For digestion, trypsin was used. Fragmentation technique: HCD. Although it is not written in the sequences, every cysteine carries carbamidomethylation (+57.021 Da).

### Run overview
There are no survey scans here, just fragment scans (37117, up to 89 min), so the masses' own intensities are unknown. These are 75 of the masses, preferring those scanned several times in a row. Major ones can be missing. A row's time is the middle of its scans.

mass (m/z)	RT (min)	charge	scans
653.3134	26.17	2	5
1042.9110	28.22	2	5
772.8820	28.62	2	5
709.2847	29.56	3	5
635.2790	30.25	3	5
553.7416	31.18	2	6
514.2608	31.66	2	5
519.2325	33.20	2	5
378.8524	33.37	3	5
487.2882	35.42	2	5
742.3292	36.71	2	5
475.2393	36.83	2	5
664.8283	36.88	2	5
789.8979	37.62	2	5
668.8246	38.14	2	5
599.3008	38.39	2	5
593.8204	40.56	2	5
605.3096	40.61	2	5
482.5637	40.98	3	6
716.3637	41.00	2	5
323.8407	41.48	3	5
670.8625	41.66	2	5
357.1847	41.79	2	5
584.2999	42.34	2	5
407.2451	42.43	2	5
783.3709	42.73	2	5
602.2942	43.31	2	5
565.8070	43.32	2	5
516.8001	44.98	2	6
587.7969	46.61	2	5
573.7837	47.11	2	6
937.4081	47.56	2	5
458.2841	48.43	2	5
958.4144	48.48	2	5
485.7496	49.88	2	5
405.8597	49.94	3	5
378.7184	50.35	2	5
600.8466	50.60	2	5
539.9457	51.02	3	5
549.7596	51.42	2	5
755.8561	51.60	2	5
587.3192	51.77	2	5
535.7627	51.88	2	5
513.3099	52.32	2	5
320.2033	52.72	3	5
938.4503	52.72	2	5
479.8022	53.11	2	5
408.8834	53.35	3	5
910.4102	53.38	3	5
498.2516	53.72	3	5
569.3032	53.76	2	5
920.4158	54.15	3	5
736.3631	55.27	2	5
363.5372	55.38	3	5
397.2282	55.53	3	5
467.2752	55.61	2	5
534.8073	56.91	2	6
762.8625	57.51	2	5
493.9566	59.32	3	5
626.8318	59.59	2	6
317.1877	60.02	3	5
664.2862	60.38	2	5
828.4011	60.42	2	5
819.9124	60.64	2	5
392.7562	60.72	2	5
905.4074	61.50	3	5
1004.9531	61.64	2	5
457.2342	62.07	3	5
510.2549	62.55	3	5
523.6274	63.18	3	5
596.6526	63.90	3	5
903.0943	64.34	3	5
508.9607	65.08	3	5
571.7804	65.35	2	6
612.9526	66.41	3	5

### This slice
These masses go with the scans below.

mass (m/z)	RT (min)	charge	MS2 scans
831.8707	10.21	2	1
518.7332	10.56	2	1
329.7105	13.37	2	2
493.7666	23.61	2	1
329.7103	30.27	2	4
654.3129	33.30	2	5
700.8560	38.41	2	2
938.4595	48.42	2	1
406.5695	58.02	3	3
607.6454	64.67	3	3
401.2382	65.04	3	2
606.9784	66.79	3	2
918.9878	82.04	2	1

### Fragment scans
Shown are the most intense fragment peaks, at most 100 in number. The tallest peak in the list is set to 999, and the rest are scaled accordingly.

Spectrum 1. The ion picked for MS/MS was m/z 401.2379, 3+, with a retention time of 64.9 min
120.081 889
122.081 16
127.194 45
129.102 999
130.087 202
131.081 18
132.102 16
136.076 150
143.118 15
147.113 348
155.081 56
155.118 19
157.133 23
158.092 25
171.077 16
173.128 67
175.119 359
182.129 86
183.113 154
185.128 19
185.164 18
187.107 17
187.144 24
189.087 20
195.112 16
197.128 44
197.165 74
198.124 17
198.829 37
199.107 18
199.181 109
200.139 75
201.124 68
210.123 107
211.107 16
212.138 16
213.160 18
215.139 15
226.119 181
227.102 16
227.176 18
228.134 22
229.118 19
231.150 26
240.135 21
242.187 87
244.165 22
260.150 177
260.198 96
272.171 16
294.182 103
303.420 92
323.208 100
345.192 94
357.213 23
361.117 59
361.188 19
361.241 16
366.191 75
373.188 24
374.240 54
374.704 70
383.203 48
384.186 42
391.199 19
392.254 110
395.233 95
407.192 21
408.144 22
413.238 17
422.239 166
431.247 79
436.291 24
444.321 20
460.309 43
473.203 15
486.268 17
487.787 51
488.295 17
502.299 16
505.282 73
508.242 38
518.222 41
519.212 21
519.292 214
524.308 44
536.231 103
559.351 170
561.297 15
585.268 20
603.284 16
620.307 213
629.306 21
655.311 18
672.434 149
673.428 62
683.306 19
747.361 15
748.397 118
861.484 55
Matches:
1) QVILKDMNLK | confident
Labelled peaks:
- y(1)-H2O, 129.102
- y(1)-NH3, 130.087
- y(1), 147.113
- a(2), 200.139
- b(2)-H2O, 210.123
- b(2)-NH3, 211.107
- b(2), 228.134
- y(2)-H2O, 242.187
- y(2), 260.198
- b(3)-H2O, 323.208
- y(3)-NH3, 357.213
- int(DMN), 361.117
- y(6)-NH3++, 366.191
- y(3), 374.240
- y(6)++, 374.704
- prec-H2O+++, 395.233
- y(7)-H2O++, 422.239
- y(7)++, 431.247
- b(4)-H2O, 436.291
- y(8)++, 487.787
- y(4), 505.282
- b(9)-H2O++, 519.292
- y(5)-NH3, 603.284
- y(5), 620.307
- y(6), 748.397
- y(7), 861.484

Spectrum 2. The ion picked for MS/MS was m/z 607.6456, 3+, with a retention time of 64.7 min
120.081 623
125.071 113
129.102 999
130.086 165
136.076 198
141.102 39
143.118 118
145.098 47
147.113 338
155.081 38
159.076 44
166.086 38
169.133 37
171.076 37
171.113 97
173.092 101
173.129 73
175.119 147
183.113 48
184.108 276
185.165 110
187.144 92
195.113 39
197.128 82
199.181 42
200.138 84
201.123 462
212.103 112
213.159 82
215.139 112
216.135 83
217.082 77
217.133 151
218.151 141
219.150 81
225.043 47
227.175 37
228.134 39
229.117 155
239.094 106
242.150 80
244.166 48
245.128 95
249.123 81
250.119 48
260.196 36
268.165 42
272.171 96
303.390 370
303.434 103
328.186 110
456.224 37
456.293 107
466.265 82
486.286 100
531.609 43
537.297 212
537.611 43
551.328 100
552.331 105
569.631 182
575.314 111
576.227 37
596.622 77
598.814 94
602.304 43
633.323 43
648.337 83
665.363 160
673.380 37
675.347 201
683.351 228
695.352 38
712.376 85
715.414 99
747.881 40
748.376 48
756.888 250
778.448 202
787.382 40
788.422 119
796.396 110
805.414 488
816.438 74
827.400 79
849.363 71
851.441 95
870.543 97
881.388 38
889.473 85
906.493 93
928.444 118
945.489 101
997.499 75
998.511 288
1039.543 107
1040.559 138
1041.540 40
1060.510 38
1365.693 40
Matches:
1) NPPFTDDKQLQATFAK | confident
Labelled peaks:
- imm. F, 120.081
- y(1)-H2O, 129.102
- y(1)-NH3, 130.086
- y(1), 147.113
- y(3)++, 183.113
- a(2), 184.108
- y(2)-H2O, 200.138
- y(2)-NH3, 201.123
- b(2), 212.103
- y(2), 218.151
- b(4), 456.224
- y(4), 466.265
- y(5), 537.297
- y(15)+++, 569.631
- y(10)++, 575.314
- int(PFTDD), 576.227
- y(6)-NH3, 648.337
- y(6), 665.363
- y(12)++, 683.351
- y(13)-H2O++, 747.881
- y(13)-NH3++, 748.376
- y(13)++, 756.888
- y(7), 778.448
- y(14)-H2O++, 796.396
- y(14)++, 805.414
- y(8)-NH3, 889.473
- y(8), 906.493
- y(12), 1365.693

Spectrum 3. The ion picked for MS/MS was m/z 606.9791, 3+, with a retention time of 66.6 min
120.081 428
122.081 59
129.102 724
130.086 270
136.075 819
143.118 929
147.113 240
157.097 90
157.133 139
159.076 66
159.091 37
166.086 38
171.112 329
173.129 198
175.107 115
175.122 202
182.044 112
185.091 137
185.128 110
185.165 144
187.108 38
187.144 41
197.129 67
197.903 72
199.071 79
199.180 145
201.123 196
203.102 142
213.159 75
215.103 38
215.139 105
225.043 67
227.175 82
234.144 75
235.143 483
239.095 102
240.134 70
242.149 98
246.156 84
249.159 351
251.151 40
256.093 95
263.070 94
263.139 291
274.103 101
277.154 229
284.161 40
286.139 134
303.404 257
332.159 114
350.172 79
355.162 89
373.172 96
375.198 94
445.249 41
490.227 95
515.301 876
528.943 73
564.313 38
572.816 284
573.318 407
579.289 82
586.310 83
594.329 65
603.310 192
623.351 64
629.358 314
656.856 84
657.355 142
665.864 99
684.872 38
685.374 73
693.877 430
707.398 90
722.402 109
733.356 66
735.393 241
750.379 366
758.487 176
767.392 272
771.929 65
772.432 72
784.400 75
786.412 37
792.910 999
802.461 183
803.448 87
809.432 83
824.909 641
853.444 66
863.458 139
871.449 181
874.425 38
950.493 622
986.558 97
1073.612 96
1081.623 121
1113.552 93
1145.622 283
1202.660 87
Matches:
1) AVDM[Oxidation]ELDARPFLGNVR | confident
Labelled peaks:
- imm. F, 120.081
- a(2), 143.118
- b(2), 171.112
- y(1), 175.122
- b(3), 286.139
- y(4), 445.249
- y(9)++, 515.301
- y(10)++, 572.816
- y(11)++, 629.358
- y(12)-H2O++, 684.872
- y(12)-NH3++, 685.374
- y(12)++, 693.877
- y(13)-CH4SO++, 735.393
- y(13)++, 767.392
- y(14)-CH4SO++, 792.910
- y(7), 802.461
- y(14)++, 824.909

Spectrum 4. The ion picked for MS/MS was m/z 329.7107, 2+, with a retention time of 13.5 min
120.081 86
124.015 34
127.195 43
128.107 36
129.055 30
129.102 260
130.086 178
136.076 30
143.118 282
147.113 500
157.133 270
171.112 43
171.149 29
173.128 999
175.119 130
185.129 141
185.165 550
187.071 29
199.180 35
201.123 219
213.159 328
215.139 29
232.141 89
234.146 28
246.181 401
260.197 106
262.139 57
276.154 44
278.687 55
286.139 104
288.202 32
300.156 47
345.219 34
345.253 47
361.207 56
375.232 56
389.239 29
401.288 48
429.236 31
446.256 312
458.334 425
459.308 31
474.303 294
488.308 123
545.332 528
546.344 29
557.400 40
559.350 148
Matches: unassigned

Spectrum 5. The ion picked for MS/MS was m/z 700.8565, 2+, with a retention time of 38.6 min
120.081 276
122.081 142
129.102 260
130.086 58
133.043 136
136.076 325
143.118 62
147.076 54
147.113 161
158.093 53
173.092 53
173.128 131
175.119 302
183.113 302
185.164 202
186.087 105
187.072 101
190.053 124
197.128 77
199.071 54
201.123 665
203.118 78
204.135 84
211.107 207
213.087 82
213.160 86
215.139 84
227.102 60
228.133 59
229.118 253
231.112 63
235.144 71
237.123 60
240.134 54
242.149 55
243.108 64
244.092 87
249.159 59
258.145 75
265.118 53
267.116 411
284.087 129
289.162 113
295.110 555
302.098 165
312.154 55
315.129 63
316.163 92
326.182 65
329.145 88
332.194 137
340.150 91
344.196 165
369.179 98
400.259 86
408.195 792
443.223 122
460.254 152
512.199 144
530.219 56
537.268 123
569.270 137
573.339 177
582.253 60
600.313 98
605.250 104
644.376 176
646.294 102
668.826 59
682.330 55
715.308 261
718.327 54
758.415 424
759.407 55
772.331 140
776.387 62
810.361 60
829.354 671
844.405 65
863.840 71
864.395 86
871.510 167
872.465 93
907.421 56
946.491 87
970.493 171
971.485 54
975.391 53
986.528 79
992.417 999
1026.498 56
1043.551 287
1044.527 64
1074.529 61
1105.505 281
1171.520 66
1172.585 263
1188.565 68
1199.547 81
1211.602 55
Matches:
1) EVEGDINALQNAK | confident
Labelled peaks:
- y(1)-H2O, 129.102
- y(1)-NH3, 130.086
- y(1), 147.113
- a(2), 201.123
- b(2)-H2O, 211.107
- b(2), 229.118
- int(EGD-H2O), 284.087
- int(EGD), 302.098
- y(3), 332.194
- b(3)-H2O, 340.150
- y(4)-NH3, 443.223
- y(4), 460.254
- b(5)-H2O, 512.199
- b(5), 530.219
- y(5), 573.339
- y(6), 644.376
- y(7), 758.415
- b(8)-H2O, 810.361
- y(8), 871.510
- y(9), 986.528
- y(10), 1043.551
- y(11), 1172.585

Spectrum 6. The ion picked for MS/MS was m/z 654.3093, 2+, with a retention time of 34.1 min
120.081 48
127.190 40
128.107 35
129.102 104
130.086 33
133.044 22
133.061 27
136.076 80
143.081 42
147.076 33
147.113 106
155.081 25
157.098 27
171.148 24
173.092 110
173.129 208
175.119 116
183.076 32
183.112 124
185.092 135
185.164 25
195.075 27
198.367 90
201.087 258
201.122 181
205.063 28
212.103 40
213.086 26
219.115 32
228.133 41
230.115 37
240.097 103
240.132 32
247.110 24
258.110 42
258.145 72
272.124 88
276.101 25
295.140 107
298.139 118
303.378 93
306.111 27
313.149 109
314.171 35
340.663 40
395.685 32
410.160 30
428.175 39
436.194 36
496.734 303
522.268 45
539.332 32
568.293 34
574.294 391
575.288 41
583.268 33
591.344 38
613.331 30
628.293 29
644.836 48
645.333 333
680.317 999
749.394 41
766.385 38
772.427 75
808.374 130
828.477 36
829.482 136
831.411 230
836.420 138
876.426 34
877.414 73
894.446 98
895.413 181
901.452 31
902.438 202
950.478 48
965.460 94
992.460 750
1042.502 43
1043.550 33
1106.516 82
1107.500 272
Matches:
1) VTDPSQPFTCR | confident
Labelled peaks:
- imm. F, 120.081
- imm. C(cam), 133.044
- int(PS-CO), 157.098
- a(2), 173.129
- y(1), 175.119
- b(2)-H2O, 183.112
- int(PS), 185.092
- b(2), 201.122
- int(DP), 213.086
- int(PSQ-H2O), 295.140
- b(3)-H2O, 298.139
- int(PSQ), 313.149
- y(5)++, 340.663
- y(6)-H2O++, 395.685
- int(DPSQ), 428.175
- y(3), 436.194
- y(8)++, 496.734
- y(4), 583.268
- b(6), 628.293
- y(5), 680.317
- y(6), 808.374
- y(7), 895.413
- y(8), 992.460
- y(9), 1107.500

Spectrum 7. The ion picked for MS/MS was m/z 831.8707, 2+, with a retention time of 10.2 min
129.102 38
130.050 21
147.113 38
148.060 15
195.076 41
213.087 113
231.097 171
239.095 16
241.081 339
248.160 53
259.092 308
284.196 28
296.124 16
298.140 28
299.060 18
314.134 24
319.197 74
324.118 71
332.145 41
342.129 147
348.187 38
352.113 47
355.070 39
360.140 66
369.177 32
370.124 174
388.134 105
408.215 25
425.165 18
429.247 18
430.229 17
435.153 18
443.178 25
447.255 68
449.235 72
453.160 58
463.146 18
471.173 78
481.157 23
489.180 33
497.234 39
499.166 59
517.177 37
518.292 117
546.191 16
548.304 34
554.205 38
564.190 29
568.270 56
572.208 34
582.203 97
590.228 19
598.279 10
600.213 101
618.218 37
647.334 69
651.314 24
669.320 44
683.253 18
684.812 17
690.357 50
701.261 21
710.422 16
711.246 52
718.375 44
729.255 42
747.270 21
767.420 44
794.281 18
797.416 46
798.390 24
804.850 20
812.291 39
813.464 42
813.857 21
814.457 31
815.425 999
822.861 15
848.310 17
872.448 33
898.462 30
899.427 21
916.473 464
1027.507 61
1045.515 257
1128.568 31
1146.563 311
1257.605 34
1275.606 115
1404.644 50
Matches:
1) EEEETETPAEAQATK | confident
Labelled peaks:
- y(1)-H2O, 129.102
- y(1), 147.113
- a(2), 231.097
- b(2)-H2O, 241.081
- y(2), 248.160
- b(2), 259.092
- int(PAE), 298.140
- int(TET-H2O), 314.134
- y(3), 319.197
- int(TET), 332.145
- a(3), 360.140
- int(PAEA), 369.177
- b(3)-H2O, 370.124
- b(3), 388.134
- y(8)++, 408.215
- y(4)-H2O, 429.247
- y(4)-NH3, 430.229
- y(4), 447.255
- a(4), 489.180
- int(PAEAQ), 497.234
- b(4)-H2O, 499.166
- b(4), 517.177
- y(5), 518.292
- int(PAEAQA), 568.270
- a(5), 590.228
- b(5)-H2O, 600.213
- b(5), 618.218
- y(6), 647.334
- y(7), 718.375
- b(6)-H2O, 729.255
- b(6), 747.270
- y(8)-H2O, 797.416
- y(8), 815.425
- prec-H2O++, 822.861
- b(7), 848.310
- y(9)-H2O, 898.462
- y(9), 916.473
- y(10)-H2O, 1027.507
- y(10), 1045.515
- y(11), 1146.563
- y(12)-H2O, 1257.605
- y(12), 1275.606
- y(13), 1404.644

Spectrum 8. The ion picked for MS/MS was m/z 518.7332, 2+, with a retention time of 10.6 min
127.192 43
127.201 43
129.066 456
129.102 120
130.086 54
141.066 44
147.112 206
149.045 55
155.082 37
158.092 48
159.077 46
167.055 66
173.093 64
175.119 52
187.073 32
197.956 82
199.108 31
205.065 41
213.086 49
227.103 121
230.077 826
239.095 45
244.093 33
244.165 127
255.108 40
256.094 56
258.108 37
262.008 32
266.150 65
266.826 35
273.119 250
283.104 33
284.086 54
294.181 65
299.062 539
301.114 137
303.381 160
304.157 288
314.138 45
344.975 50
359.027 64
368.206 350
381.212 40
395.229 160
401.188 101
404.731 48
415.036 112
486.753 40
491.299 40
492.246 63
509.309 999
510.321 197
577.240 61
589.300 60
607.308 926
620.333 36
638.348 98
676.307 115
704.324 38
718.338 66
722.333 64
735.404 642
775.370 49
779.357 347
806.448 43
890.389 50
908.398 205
Matches:
1) GAEGDPDTFK | confident
Labelled peaks:
- b(2), 129.066
- y(1)-H2O, 129.102
- y(1)-NH3, 130.086
- y(1), 147.112
- b(3), 258.108
- y(2), 294.181
- y(5)++, 304.157
- y(3), 395.229
- y(4)-H2O, 492.246
- y(5)-H2O, 589.300
- y(5), 607.308
- y(6)-H2O, 704.324
- y(6), 722.333
- y(7), 779.357
- y(8)-H2O, 890.389
- y(8), 908.398

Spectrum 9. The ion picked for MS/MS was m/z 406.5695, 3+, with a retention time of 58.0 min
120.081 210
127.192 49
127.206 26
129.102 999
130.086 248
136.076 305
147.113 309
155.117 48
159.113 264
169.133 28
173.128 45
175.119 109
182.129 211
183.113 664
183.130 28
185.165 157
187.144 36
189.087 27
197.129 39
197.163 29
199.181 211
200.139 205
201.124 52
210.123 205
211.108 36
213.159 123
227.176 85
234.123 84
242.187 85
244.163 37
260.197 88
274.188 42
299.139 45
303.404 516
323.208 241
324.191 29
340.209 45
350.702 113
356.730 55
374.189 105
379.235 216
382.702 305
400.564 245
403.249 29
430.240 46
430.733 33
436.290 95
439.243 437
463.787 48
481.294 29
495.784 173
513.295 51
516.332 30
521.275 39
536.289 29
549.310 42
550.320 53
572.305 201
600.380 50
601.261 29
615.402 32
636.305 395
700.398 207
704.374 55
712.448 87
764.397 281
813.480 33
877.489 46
Compared with scan 1, this peptide measures about 15.99 Da heavier. Recurring here: scan 1's y(1) and y(2). Shifted by that mass, divided by the ion's charge: that scan's y(4) to 521.275, y(5) to 636.305, y(6) to 764.397, y(6)++ to 382.702, y(7) to 877.489.
Matches:
1) QVILKDM[Oxidation]NLK | confident
Labelled peaks:
- y(1)-H2O, 129.102
- y(1)-NH3, 130.086
- y(1), 147.113
- a(2), 200.139
- b(2)-H2O, 210.123
- b(2)-NH3, 211.108
- y(2)-H2O, 242.187
- y(2), 260.197
- b(3)-H2O, 323.208
- b(3)-NH3, 324.191
- b(6)-H2O++, 340.209
- y(6)-CH4SO++, 350.702
- y(6)-NH3++, 374.189
- y(6)++, 382.702
- prec-H2O+++, 400.564
- y(7)-H2O++, 430.240
- y(7)-NH3++, 430.733
- b(4)-H2O, 436.290
- y(7)++, 439.243
- y(8)-CH4SO++, 463.787
- y(8)++, 495.784
- y(4), 521.275
- b(9)++, 536.289
- y(5)-CH4SO, 572.305
- y(5), 636.305
- y(6)-CH4SO, 700.398
- y(6), 764.397
- y(7)-CH4SO, 813.480
- y(7), 877.489

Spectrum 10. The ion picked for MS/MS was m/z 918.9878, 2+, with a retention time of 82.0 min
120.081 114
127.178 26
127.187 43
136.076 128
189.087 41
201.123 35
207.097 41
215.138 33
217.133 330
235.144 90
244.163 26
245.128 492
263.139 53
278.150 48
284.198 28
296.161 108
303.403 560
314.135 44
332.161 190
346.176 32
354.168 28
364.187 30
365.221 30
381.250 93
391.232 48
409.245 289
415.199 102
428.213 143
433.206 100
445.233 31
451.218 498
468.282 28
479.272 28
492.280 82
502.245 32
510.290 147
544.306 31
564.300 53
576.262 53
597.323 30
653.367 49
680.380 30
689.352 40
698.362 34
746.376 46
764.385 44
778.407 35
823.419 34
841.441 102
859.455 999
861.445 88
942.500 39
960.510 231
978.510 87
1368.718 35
Matches:
1) YVTETLGLTPPTLPFST | confident
Labelled peaks:
- imm. F, 120.081
- imm. Y, 136.076
- y(2)-H2O, 189.087
- int(VT), 201.123
- y(2), 207.097
- int(TL), 215.138
- a(2), 235.144
- b(2)-H2O, 245.128
- b(2), 263.139
- int(TPP-H2O), 278.150
- int(LGL), 284.198
- int(TPP), 296.161
- int(PFS), 332.161
- b(3)-H2O, 346.176
- y(3), 354.168
- b(3), 364.187
- int(LTPP), 409.245
- y(4)-H2O, 433.206
- int(TETL), 445.233
- y(4), 451.218
- y(5), 564.300
- b(5)-H2O, 576.262
- int(PPTLPF), 653.367
- b(6)-H2O, 689.352
- b(7)-H2O, 746.376
- b(7), 764.385
- y(8)-H2O, 841.441
- y(8), 859.455
- y(9)-H2O, 942.500
- y(9), 960.510
- b(9), 978.510

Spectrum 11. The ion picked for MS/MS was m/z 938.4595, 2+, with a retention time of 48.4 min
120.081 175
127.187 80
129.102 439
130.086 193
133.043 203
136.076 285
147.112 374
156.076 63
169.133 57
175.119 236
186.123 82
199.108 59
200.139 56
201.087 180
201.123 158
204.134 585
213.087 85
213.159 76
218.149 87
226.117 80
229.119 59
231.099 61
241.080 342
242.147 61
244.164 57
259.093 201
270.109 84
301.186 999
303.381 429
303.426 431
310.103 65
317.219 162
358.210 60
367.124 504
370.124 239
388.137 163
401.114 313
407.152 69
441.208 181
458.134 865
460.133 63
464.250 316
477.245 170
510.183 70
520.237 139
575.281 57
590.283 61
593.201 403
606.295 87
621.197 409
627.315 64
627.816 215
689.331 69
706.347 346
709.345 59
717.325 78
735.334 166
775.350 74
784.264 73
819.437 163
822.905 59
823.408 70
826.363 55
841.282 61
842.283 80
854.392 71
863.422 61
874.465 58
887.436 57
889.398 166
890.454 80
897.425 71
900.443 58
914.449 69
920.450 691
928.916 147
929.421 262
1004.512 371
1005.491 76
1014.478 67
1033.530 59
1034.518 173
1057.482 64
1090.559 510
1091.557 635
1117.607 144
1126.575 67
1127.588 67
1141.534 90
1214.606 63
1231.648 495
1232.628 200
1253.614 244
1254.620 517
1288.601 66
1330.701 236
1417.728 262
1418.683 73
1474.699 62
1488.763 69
Matches:
1) EEEASVNLNAINQYPGK | confident
Labelled peaks:
- y(1)-H2O, 129.102
- y(1)-NH3, 130.086
- imm. Y, 136.076
- y(1), 147.112
- y(2)-H2O, 186.123
- y(2), 204.134
- a(2), 231.099
- b(2)-H2O, 241.080
- b(2), 259.093
- y(3), 301.186
- b(3)-H2O, 370.124
- b(3), 388.137
- y(4), 464.250
- y(5)-NH3, 575.281
- y(6)-NH3, 689.331
- y(6), 706.347
- y(7), 819.437
- b(8)-H2O, 854.392
- y(9), 1004.512
- b(10), 1057.482
- y(10), 1117.607
- y(11)-NH3, 1214.606
- y(11), 1231.648
- y(12), 1330.701
- y(13), 1417.728
- y(14), 1488.763

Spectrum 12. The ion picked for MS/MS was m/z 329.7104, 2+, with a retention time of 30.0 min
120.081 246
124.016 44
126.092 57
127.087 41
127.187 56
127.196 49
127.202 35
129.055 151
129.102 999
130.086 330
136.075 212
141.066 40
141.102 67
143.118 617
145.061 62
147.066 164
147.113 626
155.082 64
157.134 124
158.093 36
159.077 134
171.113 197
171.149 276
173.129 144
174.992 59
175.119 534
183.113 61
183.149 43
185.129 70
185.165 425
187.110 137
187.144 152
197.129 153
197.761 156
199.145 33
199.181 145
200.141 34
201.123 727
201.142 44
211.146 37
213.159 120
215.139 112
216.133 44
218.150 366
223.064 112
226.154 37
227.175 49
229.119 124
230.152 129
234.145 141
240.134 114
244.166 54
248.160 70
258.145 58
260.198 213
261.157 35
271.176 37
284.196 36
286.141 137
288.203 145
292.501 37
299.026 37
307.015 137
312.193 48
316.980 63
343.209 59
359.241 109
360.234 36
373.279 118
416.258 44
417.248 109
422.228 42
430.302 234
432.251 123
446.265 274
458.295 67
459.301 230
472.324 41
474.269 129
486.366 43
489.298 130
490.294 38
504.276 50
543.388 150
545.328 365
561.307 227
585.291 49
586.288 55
Matches: unassigned

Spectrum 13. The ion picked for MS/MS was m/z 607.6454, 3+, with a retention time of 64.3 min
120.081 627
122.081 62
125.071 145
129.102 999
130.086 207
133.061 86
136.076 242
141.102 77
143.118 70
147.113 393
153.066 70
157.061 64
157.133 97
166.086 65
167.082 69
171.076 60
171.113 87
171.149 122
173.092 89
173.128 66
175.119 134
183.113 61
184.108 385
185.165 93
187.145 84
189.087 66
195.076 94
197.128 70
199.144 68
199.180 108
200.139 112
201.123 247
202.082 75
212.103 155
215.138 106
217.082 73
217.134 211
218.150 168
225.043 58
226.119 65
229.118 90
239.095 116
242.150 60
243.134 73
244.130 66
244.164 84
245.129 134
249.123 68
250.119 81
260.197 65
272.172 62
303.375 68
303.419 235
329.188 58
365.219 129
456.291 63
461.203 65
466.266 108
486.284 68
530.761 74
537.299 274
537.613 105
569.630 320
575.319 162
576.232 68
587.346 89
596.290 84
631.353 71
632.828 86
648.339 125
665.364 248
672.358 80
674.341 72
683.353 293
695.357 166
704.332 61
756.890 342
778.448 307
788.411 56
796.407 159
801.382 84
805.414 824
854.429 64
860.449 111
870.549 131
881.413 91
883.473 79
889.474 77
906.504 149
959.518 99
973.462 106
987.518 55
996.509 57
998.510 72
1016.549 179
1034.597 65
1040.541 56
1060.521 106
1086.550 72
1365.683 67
The same precursor as scan 2 and at about the same time. Recurring here: scan 2's y(7), y(8), y(10)++, y(12), y(12)++, y(13)++, y(14)++ and y(15)+++.
Matches:
1) NPPFTDDKQLQATFAK | confident
Labelled peaks:
- imm. F, 120.081
- y(1)-H2O, 129.102
- y(1)-NH3, 130.086
- y(1), 147.113
- int(AT), 173.092
- y(3)++, 183.113
- a(2), 184.108
- int(TD-CO), 189.087
- b(2)-NH3, 195.076
- y(2)-H2O, 200.139
- y(2)-NH3, 201.123
- b(2), 212.103
- int(TD), 217.082
- int(PF-CO), 217.134
- y(2), 218.150
- int(QL), 242.150
- int(DK), 244.130
- int(PF), 245.129
- int(FT), 249.123
- y(3), 365.219
- int(PFTD), 461.203
- y(4), 466.266
- y(5), 537.299
- y(15)+++, 569.630
- y(10)++, 575.319
- int(PFTDD), 576.232
- y(11)++, 632.828
- y(6)-NH3, 648.339
- y(6), 665.364
- y(12)-H2O++, 674.341
- y(12)++, 683.353
- y(13)++, 756.890
- y(7), 778.448
- y(14)-H2O++, 796.407
- y(14)++, 805.414
- y(8)-NH3, 889.474
- y(8), 906.504
- y(9), 1034.597
- y(12), 1365.683

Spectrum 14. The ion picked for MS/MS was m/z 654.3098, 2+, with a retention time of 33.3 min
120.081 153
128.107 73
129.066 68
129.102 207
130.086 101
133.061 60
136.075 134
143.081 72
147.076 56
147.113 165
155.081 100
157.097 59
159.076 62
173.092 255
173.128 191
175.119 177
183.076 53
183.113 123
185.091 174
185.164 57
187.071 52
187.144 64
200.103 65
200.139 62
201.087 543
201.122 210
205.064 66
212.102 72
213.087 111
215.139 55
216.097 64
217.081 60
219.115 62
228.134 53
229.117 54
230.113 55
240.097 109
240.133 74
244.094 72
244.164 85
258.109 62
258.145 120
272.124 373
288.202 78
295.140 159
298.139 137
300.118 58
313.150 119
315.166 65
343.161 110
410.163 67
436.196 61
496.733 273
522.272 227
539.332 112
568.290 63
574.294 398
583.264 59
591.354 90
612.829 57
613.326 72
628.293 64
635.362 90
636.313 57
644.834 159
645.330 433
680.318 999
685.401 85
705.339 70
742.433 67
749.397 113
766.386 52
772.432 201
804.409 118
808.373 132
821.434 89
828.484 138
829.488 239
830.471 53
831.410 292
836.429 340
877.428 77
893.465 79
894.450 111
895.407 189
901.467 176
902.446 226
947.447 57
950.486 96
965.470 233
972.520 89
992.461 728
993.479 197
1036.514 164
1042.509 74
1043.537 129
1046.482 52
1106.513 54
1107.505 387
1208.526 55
The same precursor as scan 6. The peaks in common include scan 6's y(1), y(3), y(4), y(5), y(6), y(7), y(8) and y(8)++.
Matches:
1) VTDPSQPFTCR | confident
Labelled peaks:
- imm. F, 120.081
- a(2), 173.128
- y(1), 175.119
- b(2)-H2O, 183.113
- b(2), 201.122
- int(PSQ-H2O), 295.140
- b(3)-H2O, 298.139
- int(DPS), 300.118
- int(PSQ), 313.150
- y(3), 436.196
- y(8)++, 496.733
- y(4), 583.264
- b(6), 628.293
- y(5), 680.318
- y(6), 808.373
- y(7), 895.407
- y(8), 992.461
- y(10), 1208.526

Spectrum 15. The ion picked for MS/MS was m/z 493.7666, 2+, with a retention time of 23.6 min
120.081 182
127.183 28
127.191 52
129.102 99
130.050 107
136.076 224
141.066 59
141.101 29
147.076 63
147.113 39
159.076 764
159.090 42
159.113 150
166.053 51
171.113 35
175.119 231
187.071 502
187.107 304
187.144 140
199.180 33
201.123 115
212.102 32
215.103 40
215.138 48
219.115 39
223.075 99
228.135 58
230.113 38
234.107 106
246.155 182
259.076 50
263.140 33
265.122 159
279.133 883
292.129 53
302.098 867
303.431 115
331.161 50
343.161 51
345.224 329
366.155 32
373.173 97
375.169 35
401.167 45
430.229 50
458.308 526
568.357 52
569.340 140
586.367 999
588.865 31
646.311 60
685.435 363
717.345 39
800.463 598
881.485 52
Matches:
1) DADVQIVAR | confident
Labelled peaks:
- a(2), 159.076
- int(VA), 171.113
- y(1), 175.119
- b(2), 187.071
- int(DV-CO), 187.107
- int(DV), 215.103
- int(VQ), 228.135
- y(2), 246.155
- b(3), 302.098
- int(DVQ), 343.161
- y(3), 345.224
- a(4), 373.173
- b(4), 401.167
- y(4), 458.308
- y(5)-NH3, 569.340
- y(5), 586.367
- y(6), 685.435
- y(7), 800.463

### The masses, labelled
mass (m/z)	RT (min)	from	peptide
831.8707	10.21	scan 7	EEEETETPAEAQATK
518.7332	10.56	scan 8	GAEGDPDTFK
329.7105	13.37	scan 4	unassigned
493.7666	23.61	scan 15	DADVQIVAR
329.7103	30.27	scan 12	unassigned
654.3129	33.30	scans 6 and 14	VTDPSQPFTCR
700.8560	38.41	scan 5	EVEGDINALQNAK
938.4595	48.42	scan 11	EEEASVNLNAINQYPGK
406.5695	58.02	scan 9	QVILKDM[Oxidation]NLK
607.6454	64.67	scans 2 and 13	NPPFTDDKQLQATFAK
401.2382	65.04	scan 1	QVILKDMNLK
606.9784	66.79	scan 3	AVDM[Oxidation]ELDARPFLGNVR
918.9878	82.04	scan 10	YVTETLGLTPPTLPFST